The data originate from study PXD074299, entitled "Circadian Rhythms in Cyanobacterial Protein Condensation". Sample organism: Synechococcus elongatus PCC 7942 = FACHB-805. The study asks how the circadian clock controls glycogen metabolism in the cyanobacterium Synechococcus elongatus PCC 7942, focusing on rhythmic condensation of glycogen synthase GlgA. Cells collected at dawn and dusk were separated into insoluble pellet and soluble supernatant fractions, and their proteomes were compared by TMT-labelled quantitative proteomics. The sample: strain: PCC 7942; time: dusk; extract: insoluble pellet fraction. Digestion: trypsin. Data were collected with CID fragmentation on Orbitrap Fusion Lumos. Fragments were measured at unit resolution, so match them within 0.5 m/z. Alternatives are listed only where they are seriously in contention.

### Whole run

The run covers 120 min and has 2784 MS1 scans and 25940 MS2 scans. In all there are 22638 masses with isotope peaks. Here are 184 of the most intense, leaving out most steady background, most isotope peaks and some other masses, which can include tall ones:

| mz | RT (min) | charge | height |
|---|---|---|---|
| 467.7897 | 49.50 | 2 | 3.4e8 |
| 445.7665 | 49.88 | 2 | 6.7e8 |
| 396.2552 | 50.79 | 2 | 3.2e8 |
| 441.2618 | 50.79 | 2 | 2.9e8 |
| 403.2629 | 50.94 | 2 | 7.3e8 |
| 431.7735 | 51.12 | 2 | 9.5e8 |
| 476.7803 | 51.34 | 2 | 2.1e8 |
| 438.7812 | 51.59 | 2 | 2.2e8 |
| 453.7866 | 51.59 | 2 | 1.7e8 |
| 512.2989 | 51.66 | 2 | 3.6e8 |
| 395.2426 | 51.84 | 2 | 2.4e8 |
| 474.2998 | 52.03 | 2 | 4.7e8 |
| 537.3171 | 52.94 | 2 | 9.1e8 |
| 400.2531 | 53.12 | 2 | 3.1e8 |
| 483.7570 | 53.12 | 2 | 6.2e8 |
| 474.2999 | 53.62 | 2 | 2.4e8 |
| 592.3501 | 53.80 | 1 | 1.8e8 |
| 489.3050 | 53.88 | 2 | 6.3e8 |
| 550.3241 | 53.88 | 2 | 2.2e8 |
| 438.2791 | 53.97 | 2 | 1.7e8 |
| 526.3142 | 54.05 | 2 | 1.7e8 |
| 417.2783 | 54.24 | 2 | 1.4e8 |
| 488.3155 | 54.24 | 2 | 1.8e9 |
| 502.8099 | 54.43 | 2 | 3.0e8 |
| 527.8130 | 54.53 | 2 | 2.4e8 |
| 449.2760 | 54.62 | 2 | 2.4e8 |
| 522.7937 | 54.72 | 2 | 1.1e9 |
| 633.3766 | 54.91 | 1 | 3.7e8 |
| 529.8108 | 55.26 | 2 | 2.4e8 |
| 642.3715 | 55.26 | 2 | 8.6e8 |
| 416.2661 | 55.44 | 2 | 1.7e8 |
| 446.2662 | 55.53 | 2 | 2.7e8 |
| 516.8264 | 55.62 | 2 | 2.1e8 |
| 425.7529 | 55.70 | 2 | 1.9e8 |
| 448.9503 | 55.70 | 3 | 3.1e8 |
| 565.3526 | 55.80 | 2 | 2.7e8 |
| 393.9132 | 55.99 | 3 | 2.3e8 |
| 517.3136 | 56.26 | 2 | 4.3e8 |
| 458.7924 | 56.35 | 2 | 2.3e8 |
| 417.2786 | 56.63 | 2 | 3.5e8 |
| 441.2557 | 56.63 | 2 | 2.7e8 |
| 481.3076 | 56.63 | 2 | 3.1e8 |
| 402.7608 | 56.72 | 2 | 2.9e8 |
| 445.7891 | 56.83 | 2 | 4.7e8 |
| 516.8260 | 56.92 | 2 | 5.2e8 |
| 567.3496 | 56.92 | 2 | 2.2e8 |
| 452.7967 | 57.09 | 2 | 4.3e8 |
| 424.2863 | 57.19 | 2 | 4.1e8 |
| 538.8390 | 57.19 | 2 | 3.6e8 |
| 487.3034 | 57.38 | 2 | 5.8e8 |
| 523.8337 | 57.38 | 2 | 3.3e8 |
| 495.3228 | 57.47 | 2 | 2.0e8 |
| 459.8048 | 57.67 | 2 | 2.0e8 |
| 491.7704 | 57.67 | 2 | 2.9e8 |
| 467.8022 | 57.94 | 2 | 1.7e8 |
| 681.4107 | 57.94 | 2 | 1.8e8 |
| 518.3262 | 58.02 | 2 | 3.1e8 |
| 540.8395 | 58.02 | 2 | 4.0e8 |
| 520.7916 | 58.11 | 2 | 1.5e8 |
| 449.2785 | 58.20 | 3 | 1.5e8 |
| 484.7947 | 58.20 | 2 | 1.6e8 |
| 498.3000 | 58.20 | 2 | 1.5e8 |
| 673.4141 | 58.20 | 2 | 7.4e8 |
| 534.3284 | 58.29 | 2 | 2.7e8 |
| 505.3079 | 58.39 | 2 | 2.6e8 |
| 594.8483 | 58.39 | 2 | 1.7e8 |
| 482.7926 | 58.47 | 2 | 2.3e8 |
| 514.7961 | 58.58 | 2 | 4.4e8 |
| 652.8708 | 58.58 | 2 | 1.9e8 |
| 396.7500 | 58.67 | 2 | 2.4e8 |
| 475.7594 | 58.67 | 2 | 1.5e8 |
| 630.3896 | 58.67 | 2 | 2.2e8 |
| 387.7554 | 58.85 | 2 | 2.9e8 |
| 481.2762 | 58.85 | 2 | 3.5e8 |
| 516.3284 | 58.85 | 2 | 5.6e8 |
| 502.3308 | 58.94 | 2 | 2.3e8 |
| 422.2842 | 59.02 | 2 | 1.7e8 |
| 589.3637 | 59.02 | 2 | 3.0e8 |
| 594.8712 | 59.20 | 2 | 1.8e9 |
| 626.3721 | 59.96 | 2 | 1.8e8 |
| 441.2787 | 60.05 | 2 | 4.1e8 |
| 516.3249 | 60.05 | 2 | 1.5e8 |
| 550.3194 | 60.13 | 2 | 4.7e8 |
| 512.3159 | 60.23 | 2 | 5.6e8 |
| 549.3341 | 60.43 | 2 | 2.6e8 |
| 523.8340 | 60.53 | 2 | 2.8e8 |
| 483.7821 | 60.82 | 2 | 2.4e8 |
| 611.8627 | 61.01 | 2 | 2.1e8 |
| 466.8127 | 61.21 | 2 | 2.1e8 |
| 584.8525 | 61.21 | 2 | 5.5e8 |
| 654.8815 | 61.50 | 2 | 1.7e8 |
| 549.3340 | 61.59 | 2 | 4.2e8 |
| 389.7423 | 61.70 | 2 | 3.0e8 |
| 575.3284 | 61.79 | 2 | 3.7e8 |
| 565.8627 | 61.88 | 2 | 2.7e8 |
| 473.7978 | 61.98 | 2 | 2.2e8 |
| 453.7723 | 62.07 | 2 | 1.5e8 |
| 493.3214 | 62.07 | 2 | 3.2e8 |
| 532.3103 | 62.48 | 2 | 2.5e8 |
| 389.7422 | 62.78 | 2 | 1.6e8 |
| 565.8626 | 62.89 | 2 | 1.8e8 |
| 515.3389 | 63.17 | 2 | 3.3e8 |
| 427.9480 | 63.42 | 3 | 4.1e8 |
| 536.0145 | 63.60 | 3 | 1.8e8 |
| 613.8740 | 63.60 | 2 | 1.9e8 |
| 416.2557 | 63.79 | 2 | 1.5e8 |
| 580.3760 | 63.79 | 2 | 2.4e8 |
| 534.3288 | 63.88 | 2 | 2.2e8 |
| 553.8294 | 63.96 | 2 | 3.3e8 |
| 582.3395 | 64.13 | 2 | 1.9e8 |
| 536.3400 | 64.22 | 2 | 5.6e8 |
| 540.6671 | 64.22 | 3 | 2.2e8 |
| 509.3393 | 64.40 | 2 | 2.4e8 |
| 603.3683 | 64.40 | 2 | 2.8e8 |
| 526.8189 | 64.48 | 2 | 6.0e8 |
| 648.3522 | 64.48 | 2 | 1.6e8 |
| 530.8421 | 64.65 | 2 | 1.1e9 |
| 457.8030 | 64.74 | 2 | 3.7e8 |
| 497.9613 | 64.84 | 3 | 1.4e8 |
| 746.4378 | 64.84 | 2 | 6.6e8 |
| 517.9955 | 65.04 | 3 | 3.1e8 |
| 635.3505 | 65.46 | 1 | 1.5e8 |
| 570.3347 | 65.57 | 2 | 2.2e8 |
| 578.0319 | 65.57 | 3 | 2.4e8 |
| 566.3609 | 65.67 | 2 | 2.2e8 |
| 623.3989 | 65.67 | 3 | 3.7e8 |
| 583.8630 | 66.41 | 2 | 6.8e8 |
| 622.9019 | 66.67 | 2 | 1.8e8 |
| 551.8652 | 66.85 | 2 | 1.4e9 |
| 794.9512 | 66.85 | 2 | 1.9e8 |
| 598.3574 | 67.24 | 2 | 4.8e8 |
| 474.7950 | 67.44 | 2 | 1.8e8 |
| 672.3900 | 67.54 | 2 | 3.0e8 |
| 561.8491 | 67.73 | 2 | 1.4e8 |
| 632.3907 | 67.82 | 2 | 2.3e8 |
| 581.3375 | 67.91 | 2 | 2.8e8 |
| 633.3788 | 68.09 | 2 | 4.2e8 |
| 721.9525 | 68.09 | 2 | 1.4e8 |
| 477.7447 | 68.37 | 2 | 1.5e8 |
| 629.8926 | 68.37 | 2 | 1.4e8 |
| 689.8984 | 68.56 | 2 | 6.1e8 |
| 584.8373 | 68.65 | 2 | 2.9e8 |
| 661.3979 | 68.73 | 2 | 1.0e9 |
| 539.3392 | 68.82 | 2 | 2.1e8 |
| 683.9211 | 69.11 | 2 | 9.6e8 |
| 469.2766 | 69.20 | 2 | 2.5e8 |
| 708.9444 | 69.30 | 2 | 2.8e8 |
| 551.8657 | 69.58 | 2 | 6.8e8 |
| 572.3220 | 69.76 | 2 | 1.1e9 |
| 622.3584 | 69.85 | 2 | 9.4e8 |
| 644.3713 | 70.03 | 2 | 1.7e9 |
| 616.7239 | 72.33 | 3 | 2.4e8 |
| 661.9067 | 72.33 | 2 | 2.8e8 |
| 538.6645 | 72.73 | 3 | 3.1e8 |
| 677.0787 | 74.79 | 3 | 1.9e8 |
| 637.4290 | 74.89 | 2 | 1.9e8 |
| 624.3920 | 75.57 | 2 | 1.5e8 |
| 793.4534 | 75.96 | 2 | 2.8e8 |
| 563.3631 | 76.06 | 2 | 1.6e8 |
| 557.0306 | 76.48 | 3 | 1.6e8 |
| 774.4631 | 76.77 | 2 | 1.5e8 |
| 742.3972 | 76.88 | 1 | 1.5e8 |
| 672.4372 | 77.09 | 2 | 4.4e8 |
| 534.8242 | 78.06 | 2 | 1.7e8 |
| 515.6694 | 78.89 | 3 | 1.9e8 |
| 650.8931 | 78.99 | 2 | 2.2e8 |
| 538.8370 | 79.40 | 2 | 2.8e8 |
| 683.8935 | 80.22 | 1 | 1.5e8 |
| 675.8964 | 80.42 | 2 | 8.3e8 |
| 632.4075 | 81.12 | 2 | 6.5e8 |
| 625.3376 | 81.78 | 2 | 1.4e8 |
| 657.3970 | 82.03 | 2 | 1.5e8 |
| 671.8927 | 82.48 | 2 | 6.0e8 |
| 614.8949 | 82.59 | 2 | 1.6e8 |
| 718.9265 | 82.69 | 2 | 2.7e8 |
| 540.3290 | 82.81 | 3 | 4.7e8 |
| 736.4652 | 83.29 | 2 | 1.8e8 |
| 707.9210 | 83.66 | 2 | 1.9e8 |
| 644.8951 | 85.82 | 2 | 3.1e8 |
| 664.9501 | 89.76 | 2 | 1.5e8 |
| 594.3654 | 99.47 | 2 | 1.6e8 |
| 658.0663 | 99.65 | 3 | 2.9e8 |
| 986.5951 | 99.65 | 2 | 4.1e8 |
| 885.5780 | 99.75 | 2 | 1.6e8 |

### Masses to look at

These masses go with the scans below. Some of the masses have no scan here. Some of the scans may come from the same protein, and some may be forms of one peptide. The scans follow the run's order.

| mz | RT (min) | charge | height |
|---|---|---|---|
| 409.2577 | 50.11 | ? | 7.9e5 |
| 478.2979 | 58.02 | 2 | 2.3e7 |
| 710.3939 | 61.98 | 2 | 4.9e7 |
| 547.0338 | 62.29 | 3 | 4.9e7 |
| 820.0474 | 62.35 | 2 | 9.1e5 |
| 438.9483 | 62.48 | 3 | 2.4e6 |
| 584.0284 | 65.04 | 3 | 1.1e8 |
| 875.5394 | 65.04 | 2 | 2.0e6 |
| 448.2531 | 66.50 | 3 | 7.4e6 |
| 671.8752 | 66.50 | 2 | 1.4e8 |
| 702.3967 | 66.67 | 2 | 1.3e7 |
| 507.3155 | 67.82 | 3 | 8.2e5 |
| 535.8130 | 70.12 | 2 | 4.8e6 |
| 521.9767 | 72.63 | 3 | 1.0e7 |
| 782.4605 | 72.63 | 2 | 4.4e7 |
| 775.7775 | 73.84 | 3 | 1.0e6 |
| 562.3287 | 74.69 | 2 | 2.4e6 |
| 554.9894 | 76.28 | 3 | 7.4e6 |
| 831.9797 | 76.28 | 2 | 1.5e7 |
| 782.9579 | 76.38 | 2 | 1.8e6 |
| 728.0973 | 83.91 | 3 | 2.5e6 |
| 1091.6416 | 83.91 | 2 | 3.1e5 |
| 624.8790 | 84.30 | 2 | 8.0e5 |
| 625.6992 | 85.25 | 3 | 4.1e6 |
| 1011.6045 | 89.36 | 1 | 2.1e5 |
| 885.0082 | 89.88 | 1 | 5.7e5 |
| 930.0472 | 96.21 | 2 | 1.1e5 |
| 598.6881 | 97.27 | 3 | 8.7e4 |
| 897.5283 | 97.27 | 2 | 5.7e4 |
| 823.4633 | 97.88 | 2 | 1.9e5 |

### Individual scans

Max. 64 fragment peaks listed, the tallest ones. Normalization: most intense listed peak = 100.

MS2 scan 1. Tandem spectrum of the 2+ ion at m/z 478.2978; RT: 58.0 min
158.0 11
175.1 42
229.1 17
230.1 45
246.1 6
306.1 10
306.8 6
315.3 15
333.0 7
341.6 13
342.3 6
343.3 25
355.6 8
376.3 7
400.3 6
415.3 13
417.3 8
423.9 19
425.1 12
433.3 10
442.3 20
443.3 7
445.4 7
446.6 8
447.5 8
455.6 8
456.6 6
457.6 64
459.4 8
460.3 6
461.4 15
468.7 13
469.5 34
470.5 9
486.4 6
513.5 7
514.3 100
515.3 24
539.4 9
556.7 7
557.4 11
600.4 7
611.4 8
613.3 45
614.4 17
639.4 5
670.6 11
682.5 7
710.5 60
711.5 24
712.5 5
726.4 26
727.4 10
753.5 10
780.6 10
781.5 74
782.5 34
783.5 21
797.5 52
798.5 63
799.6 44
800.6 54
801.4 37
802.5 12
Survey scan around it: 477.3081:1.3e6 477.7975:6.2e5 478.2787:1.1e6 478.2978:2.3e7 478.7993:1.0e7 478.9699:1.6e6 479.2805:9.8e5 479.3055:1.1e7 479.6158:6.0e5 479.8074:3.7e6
Proposed sequence: [TMT6plex]-LGNPVAR - 99%
From: Chaperone protein DnaJ (dnaJ, Q5N0G1)
Assigned peaks: y1 = 175.1, y2-NH3 = 229.1, y2 = 246.1, a1 = 315.3, b1 = 343.3, b2 = 400.3, y4 = 442.3, y4 iso1 = 443.3, precursor-H2O^2 = 469.5, a3 = 486.4, b3 = 514.3, b3 iso1 = 515.3, b4 = 611.4, y6 = 613.3, y6 iso1 = 614.4, a5 = 682.5, b5 = 710.5, b5 iso1 = 711.5, b6 = 781.5, b6 iso1 = 782.5

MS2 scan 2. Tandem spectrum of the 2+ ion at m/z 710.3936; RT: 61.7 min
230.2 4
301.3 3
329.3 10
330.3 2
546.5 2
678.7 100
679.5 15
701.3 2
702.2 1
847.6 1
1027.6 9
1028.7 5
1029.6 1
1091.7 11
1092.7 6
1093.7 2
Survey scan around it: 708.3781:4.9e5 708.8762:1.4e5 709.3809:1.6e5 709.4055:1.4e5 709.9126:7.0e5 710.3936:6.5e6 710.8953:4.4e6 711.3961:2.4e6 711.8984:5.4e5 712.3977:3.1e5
Proposed sequence: [TMT6plex]-VPM[Oxidation]GIGSGSTIR - 60%
From: Glucose-1-phosphate adenylyltransferase (glgC, Q31QN4), if the peptide is right
Assigned peaks: a1 = 301.3, b1 = 329.3, y11^2 = 546.5, y11 = 1091.7, y11 iso1 = 1092.7

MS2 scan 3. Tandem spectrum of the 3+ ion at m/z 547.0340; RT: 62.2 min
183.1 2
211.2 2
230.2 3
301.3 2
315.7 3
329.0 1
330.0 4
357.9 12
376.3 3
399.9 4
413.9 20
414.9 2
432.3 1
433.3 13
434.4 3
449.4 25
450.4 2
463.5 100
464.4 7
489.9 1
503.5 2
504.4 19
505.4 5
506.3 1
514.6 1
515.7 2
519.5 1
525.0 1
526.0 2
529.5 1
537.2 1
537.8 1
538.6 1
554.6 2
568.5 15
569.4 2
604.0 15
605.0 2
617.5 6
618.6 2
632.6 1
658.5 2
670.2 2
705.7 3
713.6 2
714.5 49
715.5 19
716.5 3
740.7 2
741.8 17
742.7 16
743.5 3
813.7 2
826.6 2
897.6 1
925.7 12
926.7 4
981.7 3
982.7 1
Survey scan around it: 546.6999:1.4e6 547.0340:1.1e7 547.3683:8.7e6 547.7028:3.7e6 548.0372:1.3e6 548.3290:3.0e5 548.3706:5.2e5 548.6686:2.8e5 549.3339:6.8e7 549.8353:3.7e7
Proposed sequence: [TMT6plex]-AK[TMT6plex]PAVPLAGK[TMT6plex] - 99%
From: Glucose-1-phosphate adenylyltransferase (glgC, Q31QN4)
Assigned peaks: b2^2 = 330.0, y5^2 = 357.9, y1 = 376.3, b4^2 = 413.9, y2 = 433.3, y2 iso1 = 434.4, b5^2 = 463.5, y3 = 504.4, y3 iso1 = 505.4, b7^2 = 568.5, b8^2 = 604.0, y4 = 617.5, y4 iso1 = 618.6, y5 = 714.5, y5 iso1 = 715.5, b4 = 826.6, b5 = 925.7, b5 iso1 = 926.7, y8 = 981.7, y8 iso1 = 982.7

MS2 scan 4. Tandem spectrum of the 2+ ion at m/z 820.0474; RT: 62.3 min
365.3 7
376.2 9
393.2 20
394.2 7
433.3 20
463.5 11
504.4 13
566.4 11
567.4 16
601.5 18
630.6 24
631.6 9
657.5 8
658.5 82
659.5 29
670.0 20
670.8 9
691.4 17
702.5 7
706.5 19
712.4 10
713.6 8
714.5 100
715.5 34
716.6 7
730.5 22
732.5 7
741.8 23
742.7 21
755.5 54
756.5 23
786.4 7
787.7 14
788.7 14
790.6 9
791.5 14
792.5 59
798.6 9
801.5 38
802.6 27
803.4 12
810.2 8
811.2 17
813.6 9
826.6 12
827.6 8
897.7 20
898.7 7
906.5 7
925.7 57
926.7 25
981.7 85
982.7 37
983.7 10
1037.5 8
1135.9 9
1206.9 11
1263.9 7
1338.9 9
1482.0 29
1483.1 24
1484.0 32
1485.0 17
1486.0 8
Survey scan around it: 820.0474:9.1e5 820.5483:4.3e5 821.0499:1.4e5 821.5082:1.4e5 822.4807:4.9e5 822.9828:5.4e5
Same neutral mass as scan 3, at another charge and at about the same time. Recurring here: scan 3's b4, b5, b5^2, y1, y2, y3, y5 and y8.
Proposed sequence: [TMT6plex]-AK[TMT6plex]PAVPLAGK[TMT6plex] - 99%
From: Glucose-1-phosphate adenylyltransferase (glgC, Q31QN4)
Assigned peaks: y1 = 376.2, y2 = 433.3, b5^2 = 463.5, y3 = 504.4, a2 = 630.6, b2 = 658.5, b2 iso1 = 659.5, y9^2 = 670.0, y5 = 714.5, y5 iso1 = 715.5, b3 = 755.5, b3 iso1 = 756.5, a4 = 798.6, precursor-H2O^2 = 811.2, y6 = 813.6, b4 = 826.6, b4 iso1 = 827.6, b5 = 925.7, b5 iso1 = 926.7, y8 = 981.7, y8 iso1 = 982.7, b7 = 1135.9, b8 = 1206.9, b9 = 1263.9, y9 = 1338.9

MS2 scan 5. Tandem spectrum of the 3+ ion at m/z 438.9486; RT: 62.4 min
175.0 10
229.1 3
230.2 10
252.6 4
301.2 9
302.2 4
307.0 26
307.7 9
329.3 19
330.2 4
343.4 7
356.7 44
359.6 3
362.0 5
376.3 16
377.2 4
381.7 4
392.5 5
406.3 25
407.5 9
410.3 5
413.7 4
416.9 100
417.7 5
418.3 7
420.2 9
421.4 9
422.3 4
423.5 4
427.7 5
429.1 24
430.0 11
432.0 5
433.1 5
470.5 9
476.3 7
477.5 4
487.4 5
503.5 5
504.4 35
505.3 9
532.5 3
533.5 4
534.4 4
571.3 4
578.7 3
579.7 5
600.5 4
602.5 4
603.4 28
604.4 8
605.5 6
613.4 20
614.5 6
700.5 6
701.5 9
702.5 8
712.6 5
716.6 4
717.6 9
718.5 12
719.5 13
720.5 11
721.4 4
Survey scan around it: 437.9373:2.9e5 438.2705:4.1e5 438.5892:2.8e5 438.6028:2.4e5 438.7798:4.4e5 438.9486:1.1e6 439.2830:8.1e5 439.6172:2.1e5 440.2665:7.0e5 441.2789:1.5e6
Proposed sequence: [TMT6plex]-FVHVVQK[TMT6plex] - 99%
From: DUF3370 domain-containing protein (Synpcc7942_1482, Q31N57)
Assigned peaks: b4^2 = 356.7, y1 = 376.3, b5^2 = 406.3, y5^2 = 420.2, b2 = 476.3, y2 = 504.4, y2 iso1 = 505.3, y3 = 603.4, y3 iso1 = 604.4, b3 = 613.4, b3 iso1 = 614.5, b4 = 712.6

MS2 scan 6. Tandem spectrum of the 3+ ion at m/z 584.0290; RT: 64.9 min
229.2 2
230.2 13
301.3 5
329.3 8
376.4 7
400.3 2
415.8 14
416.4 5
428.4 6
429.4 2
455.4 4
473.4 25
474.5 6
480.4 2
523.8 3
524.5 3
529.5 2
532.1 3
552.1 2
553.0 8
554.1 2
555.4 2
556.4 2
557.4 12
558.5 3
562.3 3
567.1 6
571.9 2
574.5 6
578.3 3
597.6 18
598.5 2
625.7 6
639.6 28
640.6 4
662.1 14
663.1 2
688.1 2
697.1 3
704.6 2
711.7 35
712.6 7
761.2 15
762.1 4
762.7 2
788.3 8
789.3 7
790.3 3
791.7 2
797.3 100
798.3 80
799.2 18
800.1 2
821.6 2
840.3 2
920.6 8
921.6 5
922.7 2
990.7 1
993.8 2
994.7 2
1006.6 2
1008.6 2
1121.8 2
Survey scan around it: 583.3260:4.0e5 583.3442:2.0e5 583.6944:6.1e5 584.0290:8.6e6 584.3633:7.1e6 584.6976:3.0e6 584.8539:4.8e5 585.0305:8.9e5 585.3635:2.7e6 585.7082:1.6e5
Proposed sequence: [TMT6plex]-VVEFSEK[TMT6plex]PK[TMT6plex] - 99%
From: Glucose-1-phosphate adenylyltransferase (glgC, Q31QN4)
Assigned peaks: a1 = 301.3, b1 = 329.3, y1 = 376.4, y3^2 = 415.8, b2 = 428.4, b2 iso1 = 429.4, y2-H2O = 455.4, y2 = 473.4, y2 iso1 = 474.5, y4^2 = 480.4, y5^2 = 523.8, b3 = 557.4, b3 iso1 = 558.5, y6^2 = 597.6, b7^2 = 639.6, y7^2 = 662.1, b8^2 = 688.1, b4 = 704.6, y8^2 = 711.7, b5 = 791.7, b6 = 920.6, b6 iso1 = 921.6

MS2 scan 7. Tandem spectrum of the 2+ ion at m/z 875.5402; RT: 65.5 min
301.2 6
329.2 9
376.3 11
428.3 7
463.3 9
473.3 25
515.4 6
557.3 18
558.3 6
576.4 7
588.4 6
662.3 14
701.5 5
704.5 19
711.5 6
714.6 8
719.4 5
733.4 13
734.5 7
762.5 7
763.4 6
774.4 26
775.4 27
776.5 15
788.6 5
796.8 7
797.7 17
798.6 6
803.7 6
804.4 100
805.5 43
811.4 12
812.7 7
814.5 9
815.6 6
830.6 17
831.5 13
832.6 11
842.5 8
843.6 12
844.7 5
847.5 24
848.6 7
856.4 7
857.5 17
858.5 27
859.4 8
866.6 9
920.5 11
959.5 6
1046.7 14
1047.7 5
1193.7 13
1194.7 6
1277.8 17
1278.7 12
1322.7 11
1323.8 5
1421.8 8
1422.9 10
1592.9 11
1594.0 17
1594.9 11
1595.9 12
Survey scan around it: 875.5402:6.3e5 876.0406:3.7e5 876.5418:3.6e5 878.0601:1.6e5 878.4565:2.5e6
Same neutral mass as scan 6, in a different charge state. Recurring here: scan 6's b1, b2, b3, b4, b6, y1, y2 and y8^2.
Proposed sequence: [TMT6plex]-VVEFSEK[TMT6plex]PK[TMT6plex] - 99%
From: Glucose-1-phosphate adenylyltransferase (glgC, Q31QN4)
Assigned peaks: a1 = 301.2, b1 = 329.2, y1 = 376.3, b2 = 428.3, y2 = 473.3, b3 = 557.3, b3 iso1 = 558.3, y6-H2O^2 = 588.4, b4 = 704.5, y8^2 = 711.5, y3-H2O = 812.7, y3 = 830.6, precursor-H2O^2 = 866.6, b6 = 920.5, y4 = 959.5, y5 = 1046.7, y5 iso1 = 1047.7, y6 = 1193.7, y6 iso1 = 1194.7, b7 = 1277.8, b7 iso1 = 1278.7, y7 = 1322.7, y7 iso1 = 1323.8, y8 = 1421.8

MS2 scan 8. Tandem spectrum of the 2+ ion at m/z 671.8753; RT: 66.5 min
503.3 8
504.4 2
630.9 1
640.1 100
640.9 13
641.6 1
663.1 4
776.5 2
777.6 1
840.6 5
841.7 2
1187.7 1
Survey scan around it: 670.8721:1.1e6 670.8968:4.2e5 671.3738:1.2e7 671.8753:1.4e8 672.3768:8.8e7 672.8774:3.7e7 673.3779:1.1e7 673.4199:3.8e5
Proposed sequence: [TMT6plex]-ASDFGLM[Oxidation]K[TMT6plex] - 60%
From: Glucose-1-phosphate adenylyltransferase (glgC, Q31QN4), if the peptide is right
Assigned peaks: b3 = 503.3, b3 iso1 = 504.4, precursor-H2O^2 = 663.1, y5 = 840.6, y5 iso1 = 841.7

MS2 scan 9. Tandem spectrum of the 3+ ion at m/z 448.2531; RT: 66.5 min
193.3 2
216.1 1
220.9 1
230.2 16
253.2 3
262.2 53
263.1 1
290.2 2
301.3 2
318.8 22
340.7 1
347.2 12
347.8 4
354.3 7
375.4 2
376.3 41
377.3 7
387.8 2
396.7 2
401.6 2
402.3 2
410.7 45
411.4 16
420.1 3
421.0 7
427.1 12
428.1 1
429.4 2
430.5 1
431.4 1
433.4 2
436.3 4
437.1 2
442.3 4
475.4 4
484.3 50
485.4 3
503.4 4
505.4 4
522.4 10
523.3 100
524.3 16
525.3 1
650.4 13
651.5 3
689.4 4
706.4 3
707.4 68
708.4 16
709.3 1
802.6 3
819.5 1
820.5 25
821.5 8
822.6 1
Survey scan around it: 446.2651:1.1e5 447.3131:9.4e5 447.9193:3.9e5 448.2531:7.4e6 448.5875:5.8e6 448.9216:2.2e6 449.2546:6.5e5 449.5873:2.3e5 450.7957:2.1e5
Proposed sequence: [TMT6plex]-ASDFGLM[Oxidation]K[TMT6plex] - 99%
From: Glucose-1-phosphate adenylyltransferase (glgC, Q31QN4)
Assigned peaks: y2^2 = 262.2, y3^2 = 318.8, y4^2 = 347.2, b5^2 = 354.3, y1 = 376.3, y1 iso1 = 377.3, b6^2 = 410.7, y5^2 = 421.0, b7^2 = 484.3, b3 = 503.4, y2-H2O = 505.4, y2 = 523.3, y2 iso1 = 524.3, b4 = 650.4, b4 iso1 = 651.5, b5-H2O = 689.4, b5 = 707.4, b5 iso1 = 708.4, b6-H2O = 802.6, b6 = 820.5, b6 iso1 = 821.5

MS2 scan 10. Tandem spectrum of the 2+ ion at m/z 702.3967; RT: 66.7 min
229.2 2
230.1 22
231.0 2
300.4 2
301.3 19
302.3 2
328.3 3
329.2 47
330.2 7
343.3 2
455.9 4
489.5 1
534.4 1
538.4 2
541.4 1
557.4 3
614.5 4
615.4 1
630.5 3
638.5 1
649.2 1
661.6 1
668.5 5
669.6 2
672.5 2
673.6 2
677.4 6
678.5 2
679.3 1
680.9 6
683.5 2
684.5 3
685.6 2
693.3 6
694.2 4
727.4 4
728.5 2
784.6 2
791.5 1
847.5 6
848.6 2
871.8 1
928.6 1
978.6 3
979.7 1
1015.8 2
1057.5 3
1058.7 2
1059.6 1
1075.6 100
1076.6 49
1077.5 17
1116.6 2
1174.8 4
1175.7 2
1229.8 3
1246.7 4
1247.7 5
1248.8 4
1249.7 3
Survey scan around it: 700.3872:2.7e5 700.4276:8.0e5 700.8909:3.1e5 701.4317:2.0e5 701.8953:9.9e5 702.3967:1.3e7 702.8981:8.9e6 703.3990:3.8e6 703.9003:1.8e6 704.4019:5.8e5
Proposed sequence: [TMT6plex]-VPMGIGSGSTIR - 99%
From: Glucose-1-phosphate adenylyltransferase (glgC, Q31QN4)
Assigned peaks: a1 = 301.3, b1 = 329.2, b3 = 557.4, y7 = 677.4, y7 iso1 = 678.5, precursor-H2O^2 = 693.3, b5 = 727.4, b5 iso1 = 728.5, y9 = 847.5, y9 iso1 = 848.6, y10 = 978.6, y10 iso1 = 979.7, y11-H2O = 1057.5, y11-H2O iso1 = 1058.7, y11 = 1075.6, y11 iso1 = 1076.6, b10 = 1116.6, b11 = 1229.8

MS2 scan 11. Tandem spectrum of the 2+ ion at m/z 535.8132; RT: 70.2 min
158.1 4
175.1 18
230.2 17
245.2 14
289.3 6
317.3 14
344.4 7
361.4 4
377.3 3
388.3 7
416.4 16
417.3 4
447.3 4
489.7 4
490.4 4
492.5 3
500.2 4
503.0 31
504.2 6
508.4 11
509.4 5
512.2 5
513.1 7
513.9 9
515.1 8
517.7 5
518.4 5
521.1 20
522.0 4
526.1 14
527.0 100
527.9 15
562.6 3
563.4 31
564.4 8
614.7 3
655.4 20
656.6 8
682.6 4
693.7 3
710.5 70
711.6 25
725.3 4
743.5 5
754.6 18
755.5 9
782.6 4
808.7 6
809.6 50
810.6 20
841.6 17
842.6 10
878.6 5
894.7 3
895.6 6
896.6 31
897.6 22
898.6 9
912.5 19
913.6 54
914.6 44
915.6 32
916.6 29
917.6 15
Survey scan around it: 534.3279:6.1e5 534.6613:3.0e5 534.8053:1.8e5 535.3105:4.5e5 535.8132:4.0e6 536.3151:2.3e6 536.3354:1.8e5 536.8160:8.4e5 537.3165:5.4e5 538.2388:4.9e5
Proposed sequence: [TMT6plex]-SVFFVSR - 99%
From: DUF3370 domain-containing protein (Synpcc7942_1482, Q31N57)
Assigned peaks: y1-NH3 = 158.1, y1 = 175.1, y2-NH3 = 245.2, a1 = 289.3, b1 = 317.3, y3-NH3 = 344.4, y3 = 361.4, a2 = 388.3, b2 = 416.4, b2 iso1 = 417.3, y4-H2O = 490.4, y4 = 508.4, y4 iso1 = 509.4, precursor-H2O^2 = 527.0, b3 = 563.4, b3 iso1 = 564.4, y5 = 655.4, y5 iso1 = 656.6, b4 = 710.5, b4 iso1 = 711.6, y6 = 754.6, y6 iso1 = 755.5, b5 = 809.6, b5 iso1 = 810.6, b6-H2O = 878.6, b6 = 896.6, b6 iso1 = 897.6

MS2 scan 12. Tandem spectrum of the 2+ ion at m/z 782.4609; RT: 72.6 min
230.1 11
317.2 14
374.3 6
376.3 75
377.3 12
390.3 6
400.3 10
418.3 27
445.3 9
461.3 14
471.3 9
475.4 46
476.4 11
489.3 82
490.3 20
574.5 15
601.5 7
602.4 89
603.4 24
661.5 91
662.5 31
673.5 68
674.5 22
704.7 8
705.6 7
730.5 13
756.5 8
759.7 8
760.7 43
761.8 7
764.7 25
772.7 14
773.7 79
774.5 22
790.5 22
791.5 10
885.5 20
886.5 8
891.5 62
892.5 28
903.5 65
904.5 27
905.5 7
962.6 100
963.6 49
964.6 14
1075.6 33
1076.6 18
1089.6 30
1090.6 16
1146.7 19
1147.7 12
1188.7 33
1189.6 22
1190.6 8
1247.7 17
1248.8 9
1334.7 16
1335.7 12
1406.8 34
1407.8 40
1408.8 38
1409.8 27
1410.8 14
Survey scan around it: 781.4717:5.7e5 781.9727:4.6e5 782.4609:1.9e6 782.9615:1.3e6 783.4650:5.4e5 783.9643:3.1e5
Proposed sequence: [TMT6plex]-STAIATEWVK[TMT6plex] - 99%
From: Carboxymethylenebutenolidase (Synpcc7942_0089, Q31S48)
Assigned peaks: b1 = 317.2, y1 = 376.3, y1 iso1 = 377.3, a2 = 390.3, b2-H2O = 400.3, b2 = 418.3, a3 = 461.3, b3-H2O = 471.3, y2 = 475.4, y2 iso1 = 476.4, b3 = 489.3, b3 iso1 = 490.3, b4 = 602.4, b4 iso1 = 603.4, y3 = 661.5, y3 iso1 = 662.5, b5 = 673.5, b5 iso1 = 674.5, b6-H2O = 756.5, precursor-H2O^2 = 773.7, y4 = 790.5, y4 iso1 = 791.5, b7-H2O = 885.5, b7-H2O iso1 = 886.5, y5 = 891.5, y5 iso1 = 892.5, b7 = 903.5, b7 iso1 = 904.5, y6 = 962.6, y6 iso1 = 963.6, y7 = 1075.6, y7 iso1 = 1076.6, b8 = 1089.6, b8 iso1 = 1090.6, y8 = 1146.7, y8 iso1 = 1147.7, b9 = 1188.7, b9 iso1 = 1189.6, y9 = 1247.7, y9 iso1 = 1248.8

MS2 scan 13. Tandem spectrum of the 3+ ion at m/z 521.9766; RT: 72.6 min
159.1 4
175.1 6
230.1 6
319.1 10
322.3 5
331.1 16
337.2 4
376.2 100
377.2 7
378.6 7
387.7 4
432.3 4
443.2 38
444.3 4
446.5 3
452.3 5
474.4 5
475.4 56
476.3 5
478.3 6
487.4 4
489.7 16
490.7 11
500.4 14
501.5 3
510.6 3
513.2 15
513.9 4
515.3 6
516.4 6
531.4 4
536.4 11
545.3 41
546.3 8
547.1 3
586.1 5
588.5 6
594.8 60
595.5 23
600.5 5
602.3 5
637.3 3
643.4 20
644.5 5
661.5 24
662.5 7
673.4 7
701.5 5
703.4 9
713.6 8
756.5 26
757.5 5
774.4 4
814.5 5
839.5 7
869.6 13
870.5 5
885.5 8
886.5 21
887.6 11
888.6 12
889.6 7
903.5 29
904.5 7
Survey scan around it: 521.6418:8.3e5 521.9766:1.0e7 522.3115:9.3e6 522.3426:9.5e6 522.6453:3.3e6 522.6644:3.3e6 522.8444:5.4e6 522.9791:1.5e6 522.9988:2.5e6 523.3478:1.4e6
Same neutral mass as scan 12, in a different charge state and at about the same time. Recurring here: scan 12's b4, b5, b7, y1, y2 and y3.
Proposed sequence: [TMT6plex]-STAIATEWVK[TMT6plex] - 99%
From: Carboxymethylenebutenolidase (Synpcc7942_0089, Q31S48)
Assigned peaks: W immonium = 159.1, y1 = 376.2, y1 iso1 = 377.2, b7-H2O^2 = 443.2, b7^2 = 452.3, y2 = 475.4, y2 iso1 = 476.3, b8-H2O^2 = 536.4, b8^2 = 545.3, b9^2 = 594.8, b4 = 602.3, y3-H2O = 643.4, y3 = 661.5, y3 iso1 = 662.5, b5 = 673.4, b6-H2O = 756.5, b6-H2O iso1 = 757.5, b6 = 774.4, b7-H2O = 885.5, b7 = 903.5, b7 iso1 = 904.5

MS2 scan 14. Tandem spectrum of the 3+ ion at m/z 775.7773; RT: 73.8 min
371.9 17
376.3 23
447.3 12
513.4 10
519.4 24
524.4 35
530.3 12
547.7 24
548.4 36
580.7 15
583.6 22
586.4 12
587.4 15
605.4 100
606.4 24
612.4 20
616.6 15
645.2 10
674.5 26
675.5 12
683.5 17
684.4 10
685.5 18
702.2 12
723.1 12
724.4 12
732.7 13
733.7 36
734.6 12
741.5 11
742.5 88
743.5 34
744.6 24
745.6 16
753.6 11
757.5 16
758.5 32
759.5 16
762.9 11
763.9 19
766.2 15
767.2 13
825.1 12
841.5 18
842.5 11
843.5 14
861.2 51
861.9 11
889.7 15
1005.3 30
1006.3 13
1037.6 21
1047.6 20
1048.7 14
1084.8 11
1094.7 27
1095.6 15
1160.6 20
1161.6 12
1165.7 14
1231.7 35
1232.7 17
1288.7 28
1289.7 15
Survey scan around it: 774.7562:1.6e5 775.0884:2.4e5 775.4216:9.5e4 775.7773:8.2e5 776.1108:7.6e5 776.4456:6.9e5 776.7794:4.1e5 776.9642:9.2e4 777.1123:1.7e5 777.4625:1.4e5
Proposed sequence: [TMT6plex]-SPVVAC[Carbamidomethyl]FGIAGPVVHGTAK[TMT6plex] - 99%
From: Glucokinase (glk, Q31RR6)
Assigned peaks: y5^2 = 371.9, y1 = 376.3, y2 = 447.3, b3 = 513.4, y8^2 = 519.4, b8^2 = 524.4, y3-H2O = 530.3, y3 = 548.4, y10^2 = 583.6, y4-H2O = 587.4, y4 = 605.4, y4 iso1 = 606.4, b4 = 612.4, b10^2 = 616.6, b5 = 683.5, b5 iso1 = 684.4, y5-H2O = 724.4, y5 = 742.5, y5 iso1 = 743.5, y6 = 841.5, y6 iso1 = 842.5, b6 = 843.5, b15^2 = 861.2, b16^2 = 889.7, y18^2 = 1005.3, y8 = 1037.6, b8 = 1047.6, b8 iso1 = 1048.7, y9 = 1094.7, y9 iso1 = 1095.6, b9 = 1160.6, b9 iso1 = 1161.6, y10 = 1165.7, b10 = 1231.7, b10 iso1 = 1232.7, b11 = 1288.7, b11 iso1 = 1289.7

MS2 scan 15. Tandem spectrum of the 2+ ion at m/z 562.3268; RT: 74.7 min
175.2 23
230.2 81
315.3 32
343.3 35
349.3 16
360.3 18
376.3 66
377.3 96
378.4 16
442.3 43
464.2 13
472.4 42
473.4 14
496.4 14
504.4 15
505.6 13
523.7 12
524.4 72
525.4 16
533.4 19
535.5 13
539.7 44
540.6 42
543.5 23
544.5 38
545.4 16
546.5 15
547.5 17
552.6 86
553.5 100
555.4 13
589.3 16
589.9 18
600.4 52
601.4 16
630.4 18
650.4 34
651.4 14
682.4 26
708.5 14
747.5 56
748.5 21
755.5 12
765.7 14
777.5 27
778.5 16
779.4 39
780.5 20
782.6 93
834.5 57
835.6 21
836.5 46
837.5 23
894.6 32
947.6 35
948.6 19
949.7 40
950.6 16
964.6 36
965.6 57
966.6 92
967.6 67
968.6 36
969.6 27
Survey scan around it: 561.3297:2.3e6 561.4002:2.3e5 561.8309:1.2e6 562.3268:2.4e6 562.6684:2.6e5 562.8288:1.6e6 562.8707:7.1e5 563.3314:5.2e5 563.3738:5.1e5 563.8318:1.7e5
Proposed sequence: [TMT6plex]-FFPSQLR - 85%; [TMT6plex]-FSPFQIR - 5%
Another sequence also explains some of the peaks.
From: Blue-copper-protein-like protein (Synpcc7942_2540, Q31K49)
Assigned peaks (first sequence): y1 = 175.2, a1 = 349.3, b1 = 377.3, b1 iso1 = 378.4, a2 = 496.4, b2 = 524.4, b2 iso1 = 525.4, precursor-H2O^2 = 553.5, y5 = 600.4, y5 iso1 = 601.4, b4 = 708.5, y6 = 747.5, y6 iso1 = 748.5, b5 = 836.5, b5 iso1 = 837.5, b6 = 949.7, b6 iso1 = 950.6

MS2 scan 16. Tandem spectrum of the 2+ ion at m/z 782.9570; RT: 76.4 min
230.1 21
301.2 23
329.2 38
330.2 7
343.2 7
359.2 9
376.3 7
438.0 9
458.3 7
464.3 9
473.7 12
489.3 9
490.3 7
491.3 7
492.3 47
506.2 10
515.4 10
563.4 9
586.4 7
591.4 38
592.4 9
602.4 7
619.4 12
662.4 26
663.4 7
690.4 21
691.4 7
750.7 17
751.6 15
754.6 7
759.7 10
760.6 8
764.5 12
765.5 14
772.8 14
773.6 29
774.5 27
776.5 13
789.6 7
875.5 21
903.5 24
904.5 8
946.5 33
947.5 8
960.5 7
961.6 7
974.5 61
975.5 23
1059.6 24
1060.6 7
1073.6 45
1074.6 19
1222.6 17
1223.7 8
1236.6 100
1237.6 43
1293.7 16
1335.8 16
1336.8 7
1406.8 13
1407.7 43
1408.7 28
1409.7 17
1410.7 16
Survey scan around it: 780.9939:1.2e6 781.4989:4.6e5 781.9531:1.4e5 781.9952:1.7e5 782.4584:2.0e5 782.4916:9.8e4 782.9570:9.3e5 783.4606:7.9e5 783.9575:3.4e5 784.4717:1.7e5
Proposed sequence: [TMT6plex]-VYVANVALYAPR - 99%
From: DUF3370 domain-containing protein (Synpcc7942_1482, Q31N57)
Assigned peaks: a1 = 301.2, b1 = 329.2, y3 = 343.2, a2 = 464.3, b2 = 492.3, y4 = 506.2, a3 = 563.4, b3 = 591.4, b3 iso1 = 592.4, y5-NH3 = 602.4, y5 = 619.4, b4 = 662.4, b4 iso1 = 663.4, y6 = 690.4, y6 iso1 = 691.4, b5 = 776.5, y7 = 789.6, b6 = 875.5, y8 = 903.5, y8 iso1 = 904.5, b7 = 946.5, b7 iso1 = 947.5, y9 = 974.5, y9 iso1 = 975.5, b8 = 1059.6, b8 iso1 = 1060.6, y10 = 1073.6, y10 iso1 = 1074.6, b9 = 1222.6, b9 iso1 = 1223.7, y11 = 1236.6, y11 iso1 = 1237.6, b10 = 1293.7

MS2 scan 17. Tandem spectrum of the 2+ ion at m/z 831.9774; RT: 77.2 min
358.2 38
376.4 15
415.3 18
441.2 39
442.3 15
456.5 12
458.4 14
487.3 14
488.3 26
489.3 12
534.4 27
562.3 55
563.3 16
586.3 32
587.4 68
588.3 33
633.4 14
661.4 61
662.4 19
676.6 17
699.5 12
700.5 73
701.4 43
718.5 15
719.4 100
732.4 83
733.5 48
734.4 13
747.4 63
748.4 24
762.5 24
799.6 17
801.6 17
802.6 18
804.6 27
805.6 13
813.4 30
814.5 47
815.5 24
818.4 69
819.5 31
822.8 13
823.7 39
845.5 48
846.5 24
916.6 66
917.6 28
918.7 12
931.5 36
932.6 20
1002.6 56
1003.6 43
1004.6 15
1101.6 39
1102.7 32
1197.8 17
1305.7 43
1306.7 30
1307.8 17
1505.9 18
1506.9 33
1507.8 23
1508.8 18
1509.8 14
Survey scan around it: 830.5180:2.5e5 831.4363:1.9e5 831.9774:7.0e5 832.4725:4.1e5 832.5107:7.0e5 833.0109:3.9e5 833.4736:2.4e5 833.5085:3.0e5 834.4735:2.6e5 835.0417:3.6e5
Proposed sequence: [TMT6plex]-QGFVAIAPAIYQR - 99%
From: Carboxymethylenebutenolidase (Synpcc7942_0089, Q31S48)
Assigned peaks: b1 = 358.2, b2 = 415.3, a3 = 534.4, b3 = 562.3, b3 iso1 = 563.3, b4 = 661.4, b4 iso1 = 662.4, b5 = 732.4, b5 iso1 = 733.5, y6 = 747.4, y6 iso1 = 748.4, y7 = 818.4, y7 iso1 = 819.5, precursor-H2O^2 = 822.8, b6 = 845.5, b6 iso1 = 846.5, b7 = 916.6, b7 iso1 = 917.6, y8 = 931.5, y8 iso1 = 932.6, y9 = 1002.6, y9 iso1 = 1003.6, y10 = 1101.6, y10 iso1 = 1102.7, b10 = 1197.8, y12 = 1305.7, y12 iso1 = 1306.7

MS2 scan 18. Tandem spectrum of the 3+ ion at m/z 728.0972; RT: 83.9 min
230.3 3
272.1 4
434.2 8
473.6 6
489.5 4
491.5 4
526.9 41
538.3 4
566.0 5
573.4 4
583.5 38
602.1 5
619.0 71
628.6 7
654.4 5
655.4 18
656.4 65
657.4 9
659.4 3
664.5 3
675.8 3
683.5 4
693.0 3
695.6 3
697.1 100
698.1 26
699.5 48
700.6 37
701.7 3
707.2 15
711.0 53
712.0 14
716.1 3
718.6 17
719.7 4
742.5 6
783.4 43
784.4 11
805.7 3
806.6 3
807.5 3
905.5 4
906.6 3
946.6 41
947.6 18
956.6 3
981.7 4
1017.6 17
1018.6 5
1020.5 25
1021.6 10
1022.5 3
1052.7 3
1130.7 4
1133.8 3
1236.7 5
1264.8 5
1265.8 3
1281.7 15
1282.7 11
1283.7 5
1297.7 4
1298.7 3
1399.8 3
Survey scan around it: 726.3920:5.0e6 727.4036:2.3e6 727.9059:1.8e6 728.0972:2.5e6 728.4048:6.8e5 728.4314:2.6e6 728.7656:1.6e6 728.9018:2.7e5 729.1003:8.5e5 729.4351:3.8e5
Proposed sequence: [TMT6plex]-LTIAAPGQAIAYPISTLPR - 99%
From: DUF3370 domain-containing protein (Synpcc7942_1482, Q31N57)
Assigned peaks: y2 = 272.1, b9^2 = 526.9, y10^2 = 566.0, y5 = 573.4, b10^2 = 583.5, b11^2 = 619.0, b4 = 628.6, y12-H2O^2 = 656.4, b5 = 699.5, y14^2 = 742.5, y7 = 783.4, y7 iso1 = 784.4, b14^2 = 805.7, y8 = 946.6, y8 iso1 = 947.6, b8 = 981.7, y9 = 1017.6, y9 iso1 = 1018.6, b9 = 1052.7, y10 = 1130.7, b11 = 1236.7, b12 = 1399.8

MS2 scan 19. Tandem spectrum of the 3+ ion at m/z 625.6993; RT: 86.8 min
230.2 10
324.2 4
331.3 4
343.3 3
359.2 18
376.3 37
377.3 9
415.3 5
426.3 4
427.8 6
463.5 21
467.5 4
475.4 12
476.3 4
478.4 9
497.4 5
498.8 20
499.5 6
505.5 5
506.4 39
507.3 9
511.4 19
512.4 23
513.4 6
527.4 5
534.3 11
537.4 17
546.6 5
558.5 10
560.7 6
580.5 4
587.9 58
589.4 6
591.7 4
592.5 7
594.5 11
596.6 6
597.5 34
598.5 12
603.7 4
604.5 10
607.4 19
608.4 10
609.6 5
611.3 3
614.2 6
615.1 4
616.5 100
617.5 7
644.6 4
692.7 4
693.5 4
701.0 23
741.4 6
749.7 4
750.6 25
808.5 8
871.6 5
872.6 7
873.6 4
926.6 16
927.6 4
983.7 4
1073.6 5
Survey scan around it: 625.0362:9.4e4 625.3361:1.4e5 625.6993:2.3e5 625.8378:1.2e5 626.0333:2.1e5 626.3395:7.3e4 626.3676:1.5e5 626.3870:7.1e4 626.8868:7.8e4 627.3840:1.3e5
Proposed sequence: [TMT6plex]-GFPPILAAADAM[Oxidation]VK[TMT6plex] - 55%; [TMT6plex]-GFPPIIAAADAM[Oxidation]VK[TMT6plex] - 35%
Leucine and isoleucine cannot be told apart here.
From: Carboxysome shell protein CcmK4 (ccmK4, Q31RK2) (or a close relative)
Assigned peaks (first sequence): y1-NH3 = 359.2, y1 = 376.3, y1 iso1 = 377.3, b7^2 = 463.5, y2 = 475.4, y2 iso1 = 476.3, b8^2 = 498.8, y8^2 = 511.4, b9^2 = 534.3, y4 = 693.5, b12^2 = 701.0, b5 = 741.4, b13^2 = 750.6, y5 = 808.5

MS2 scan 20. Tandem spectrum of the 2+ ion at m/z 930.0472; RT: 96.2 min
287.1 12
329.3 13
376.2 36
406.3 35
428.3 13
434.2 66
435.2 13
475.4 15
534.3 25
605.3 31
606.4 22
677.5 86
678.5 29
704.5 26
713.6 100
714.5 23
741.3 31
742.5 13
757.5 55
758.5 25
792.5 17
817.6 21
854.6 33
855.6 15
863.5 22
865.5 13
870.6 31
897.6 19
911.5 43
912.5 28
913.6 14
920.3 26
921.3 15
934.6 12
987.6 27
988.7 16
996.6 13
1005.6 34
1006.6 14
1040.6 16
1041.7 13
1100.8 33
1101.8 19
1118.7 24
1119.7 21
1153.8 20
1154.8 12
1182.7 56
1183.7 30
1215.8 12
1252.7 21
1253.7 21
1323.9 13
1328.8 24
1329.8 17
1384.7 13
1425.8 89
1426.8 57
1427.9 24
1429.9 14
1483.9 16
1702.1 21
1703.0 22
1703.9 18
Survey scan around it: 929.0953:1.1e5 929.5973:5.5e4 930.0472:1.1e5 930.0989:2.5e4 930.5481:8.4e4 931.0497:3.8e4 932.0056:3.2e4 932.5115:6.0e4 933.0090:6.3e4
Proposed sequence: [TMT6plex]-GFPPILAAADAMVK[TMT6plex] - 60%; [TMT6plex]-GFPPIIAAADAMVK[TMT6plex] - 35%
Leucine and isoleucine cannot be told apart here.
From: Carboxysome shell protein CcmK4 (ccmK4, Q31RK2) (or a close relative)
Assigned peaks (first sequence): b1 = 287.1, y1 = 376.2, a2 = 406.3, b2 = 434.2, b2 iso1 = 435.2, y2 = 475.4, y3 = 606.4, y4 = 677.5, y4 iso1 = 678.5, y12^2 = 713.6, b5 = 741.3, b5 iso1 = 742.5, y5 = 792.5, b6 = 854.6, b6 iso1 = 855.6, y6 = 863.5, a7 = 897.6, y7 = 934.6, y8-H2O = 987.6, y8-H2O iso1 = 988.7, b8 = 996.6, y8 = 1005.6, y8 iso1 = 1006.6, y9 = 1118.7, y9 iso1 = 1119.7, b10 = 1182.7, b10 iso1 = 1183.7, b11 = 1253.7, y11 = 1328.8, y11 iso1 = 1329.8, b12 = 1384.7, y12 = 1425.8, y12 iso1 = 1426.8, b13 = 1483.9

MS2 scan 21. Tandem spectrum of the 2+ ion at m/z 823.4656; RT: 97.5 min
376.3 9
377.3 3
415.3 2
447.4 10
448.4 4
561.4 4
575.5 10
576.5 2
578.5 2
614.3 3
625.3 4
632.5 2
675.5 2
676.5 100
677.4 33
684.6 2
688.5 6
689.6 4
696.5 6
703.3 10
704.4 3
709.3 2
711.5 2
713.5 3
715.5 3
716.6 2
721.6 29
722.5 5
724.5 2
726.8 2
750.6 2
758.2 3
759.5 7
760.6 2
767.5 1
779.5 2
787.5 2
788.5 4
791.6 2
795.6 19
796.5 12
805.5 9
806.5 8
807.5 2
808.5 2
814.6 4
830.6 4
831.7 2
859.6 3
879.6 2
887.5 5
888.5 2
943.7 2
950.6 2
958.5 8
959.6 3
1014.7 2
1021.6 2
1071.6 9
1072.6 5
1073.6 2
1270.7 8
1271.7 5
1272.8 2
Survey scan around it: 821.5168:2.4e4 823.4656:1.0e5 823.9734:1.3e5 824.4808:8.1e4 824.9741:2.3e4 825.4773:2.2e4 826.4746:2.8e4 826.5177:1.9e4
Proposed sequence: unassigned

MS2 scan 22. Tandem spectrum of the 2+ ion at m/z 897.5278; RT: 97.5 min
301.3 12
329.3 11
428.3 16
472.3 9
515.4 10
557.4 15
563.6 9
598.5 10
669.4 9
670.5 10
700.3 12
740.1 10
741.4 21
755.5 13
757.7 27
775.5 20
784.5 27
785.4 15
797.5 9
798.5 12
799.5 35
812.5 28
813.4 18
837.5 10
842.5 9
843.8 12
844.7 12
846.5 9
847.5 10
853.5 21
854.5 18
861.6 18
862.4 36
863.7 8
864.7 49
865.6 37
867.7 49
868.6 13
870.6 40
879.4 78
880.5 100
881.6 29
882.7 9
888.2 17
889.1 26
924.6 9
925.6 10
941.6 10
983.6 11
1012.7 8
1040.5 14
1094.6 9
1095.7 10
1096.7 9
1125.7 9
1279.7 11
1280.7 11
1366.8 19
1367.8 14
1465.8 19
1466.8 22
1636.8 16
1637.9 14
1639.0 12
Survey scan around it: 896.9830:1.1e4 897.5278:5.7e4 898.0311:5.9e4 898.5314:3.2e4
Proposed sequence: [TMT6plex]-VVSGQGIAAIYAFLR - 99%
From: Glucokinase (glk, Q31RR6)
Assigned peaks: a1 = 301.3, b1 = 329.3, b2 = 428.3, b3 = 515.4, y5 = 669.4, b5 = 700.3, y7 = 853.5, b7 = 870.6, y8 or b8-NH3 = 924.6, b8 = 941.6, b9 = 1012.7, y10 = 1094.6, b10 = 1125.7, y12 = 1279.7, y12 iso1 = 1280.7, y13 = 1366.8, y13 iso1 = 1367.8, y14 = 1465.8

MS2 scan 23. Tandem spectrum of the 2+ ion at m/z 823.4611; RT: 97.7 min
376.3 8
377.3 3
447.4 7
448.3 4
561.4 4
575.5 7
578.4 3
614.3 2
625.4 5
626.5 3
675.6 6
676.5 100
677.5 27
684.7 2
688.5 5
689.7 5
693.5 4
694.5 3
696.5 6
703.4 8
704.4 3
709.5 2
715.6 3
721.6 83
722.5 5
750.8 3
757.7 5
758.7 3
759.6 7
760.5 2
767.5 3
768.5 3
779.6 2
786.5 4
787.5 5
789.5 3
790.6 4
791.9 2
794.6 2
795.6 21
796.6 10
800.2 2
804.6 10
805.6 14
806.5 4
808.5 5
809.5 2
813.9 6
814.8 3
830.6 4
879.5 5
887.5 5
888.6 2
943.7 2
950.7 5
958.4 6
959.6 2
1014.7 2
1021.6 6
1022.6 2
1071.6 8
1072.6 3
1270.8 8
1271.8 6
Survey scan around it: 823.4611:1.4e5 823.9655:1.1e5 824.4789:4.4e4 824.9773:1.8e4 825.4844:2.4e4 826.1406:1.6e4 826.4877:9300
Proposed sequence: GFPPILAAADAM[Oxidation]VK[TMT6plex] - 65%; GFPPIIAAADAM[Oxidation]VK[TMT6plex] - 35%
Leucine and isoleucine cannot be told apart here.
From: Carboxysome shell protein CcmK4 (ccmK4, Q31RK2) (or a close relative)
Assigned peaks (first sequence): y1 = 376.3, b6 = 625.4, b6 iso1 = 626.5, y4-NH3 = 676.5, y4-NH3 iso1 = 677.5, y4 = 693.5, b7 = 696.5, y12^2 = 721.6, b8 = 767.5, y5 = 808.5, y5 iso1 = 809.5, y6 = 879.5, y7 = 950.7, y8 = 1021.6, y8 iso1 = 1022.6, b13 = 1270.8, b13 iso1 = 1271.8

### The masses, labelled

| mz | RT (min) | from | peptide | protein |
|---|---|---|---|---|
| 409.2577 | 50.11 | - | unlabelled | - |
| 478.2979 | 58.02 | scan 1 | [TMT6plex]-LGNPVAR | dnaJ |
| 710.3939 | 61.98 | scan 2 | [TMT6plex]-VPM[Oxidation]GIGSGSTIR (uncertain) | glgC, if the peptide is right |
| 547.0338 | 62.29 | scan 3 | [TMT6plex]-AK[TMT6plex]PAVPLAGK[TMT6plex] | glgC |
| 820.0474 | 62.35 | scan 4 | [TMT6plex]-AK[TMT6plex]PAVPLAGK[TMT6plex] | glgC |
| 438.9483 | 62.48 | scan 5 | [TMT6plex]-FVHVVQK[TMT6plex] | DUF3370 domain-containing protein (Q31N57) |
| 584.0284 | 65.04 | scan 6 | [TMT6plex]-VVEFSEK[TMT6plex]PK[TMT6plex] | glgC |
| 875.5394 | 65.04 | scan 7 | [TMT6plex]-VVEFSEK[TMT6plex]PK[TMT6plex] | glgC |
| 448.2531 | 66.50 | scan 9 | [TMT6plex]-ASDFGLM[Oxidation]K[TMT6plex] | glgC |
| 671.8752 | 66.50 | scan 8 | [TMT6plex]-ASDFGLM[Oxidation]K[TMT6plex] (uncertain) | glgC, if the peptide is right |
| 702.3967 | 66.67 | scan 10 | [TMT6plex]-VPMGIGSGSTIR | glgC |
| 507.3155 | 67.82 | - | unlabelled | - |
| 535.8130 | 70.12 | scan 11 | [TMT6plex]-SVFFVSR | DUF3370 domain-containing protein (Q31N57) |
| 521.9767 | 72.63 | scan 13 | [TMT6plex]-STAIATEWVK[TMT6plex] | Carboxymethylenebutenolidase (Q31S48) |
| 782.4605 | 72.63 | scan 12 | [TMT6plex]-STAIATEWVK[TMT6plex] | Carboxymethylenebutenolidase (Q31S48) |
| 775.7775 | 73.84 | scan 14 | [TMT6plex]-SPVVAC[Carbamidomethyl]FGIAGPVVHGTAK[TMT6plex] | glk |
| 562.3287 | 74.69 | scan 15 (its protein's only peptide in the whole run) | [TMT6plex]-FFPSQLR | Blue-copper-protein-like protein (Q31K49) (rests on one peptide) |
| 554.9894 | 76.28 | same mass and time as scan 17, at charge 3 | [TMT6plex]-QGFVAIAPAIYQR | Carboxymethylenebutenolidase (Q31S48) |
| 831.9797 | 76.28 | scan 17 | [TMT6plex]-QGFVAIAPAIYQR | Carboxymethylenebutenolidase (Q31S48) |
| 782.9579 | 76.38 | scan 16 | [TMT6plex]-VYVANVALYAPR | DUF3370 domain-containing protein (Q31N57) |
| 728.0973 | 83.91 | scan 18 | [TMT6plex]-LTIAAPGQAIAYPISTLPR | DUF3370 domain-containing protein (Q31N57) |
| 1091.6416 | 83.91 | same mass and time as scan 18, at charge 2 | [TMT6plex]-LTIAAPGQAIAYPISTLPR | DUF3370 domain-containing protein (Q31N57) |
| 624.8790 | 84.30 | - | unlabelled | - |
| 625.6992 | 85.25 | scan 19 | [TMT6plex]-GFPPILAAADAM[Oxidation]VK[TMT6plex] (I or L uncertain) | ccmK4 (or a close relative) |
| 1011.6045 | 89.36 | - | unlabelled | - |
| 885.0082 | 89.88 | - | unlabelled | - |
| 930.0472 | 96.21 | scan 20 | [TMT6plex]-GFPPILAAADAMVK[TMT6plex] (I or L uncertain) | ccmK4 (or a close relative) |
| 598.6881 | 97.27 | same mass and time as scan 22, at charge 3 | [TMT6plex]-VVSGQGIAAIYAFLR | glk |
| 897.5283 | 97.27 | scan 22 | [TMT6plex]-VVSGQGIAAIYAFLR | glk |
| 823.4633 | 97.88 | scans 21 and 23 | GFPPILAAADAM[Oxidation]VK[TMT6plex] (I or L uncertain) | ccmK4 (or a close relative) |

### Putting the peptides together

- Scans 3, 4, 6, 7, 9 and 10: 4 peptides of Glucose-1-phosphate adenylyltransferase (glgC, Q31QN4). These scans cover residues 25-34, 159-166, 173-181 and 366-377 of its 430 residues. Scans 2 and 8 may belong here too.
- Scans 5, 11, 16 and 18: 4 peptides of DUF3370 domain-containing protein (Synpcc7942_1482, Q31N57). These scans cover residues 261-272, 308-314, 341-359 and 454-460 of its 521 residues.
- Scans 12, 13 and 17: 2 peptides of Carboxymethylenebutenolidase (Synpcc7942_0089, Q31S48). These scans cover residues 2-11 and 58-70 of its 244 residues.
- Scans 14 and 22: 2 peptides of Glucokinase (glk, Q31RR6). These scans cover residues 61-79 and 197-211 of its 345 residues.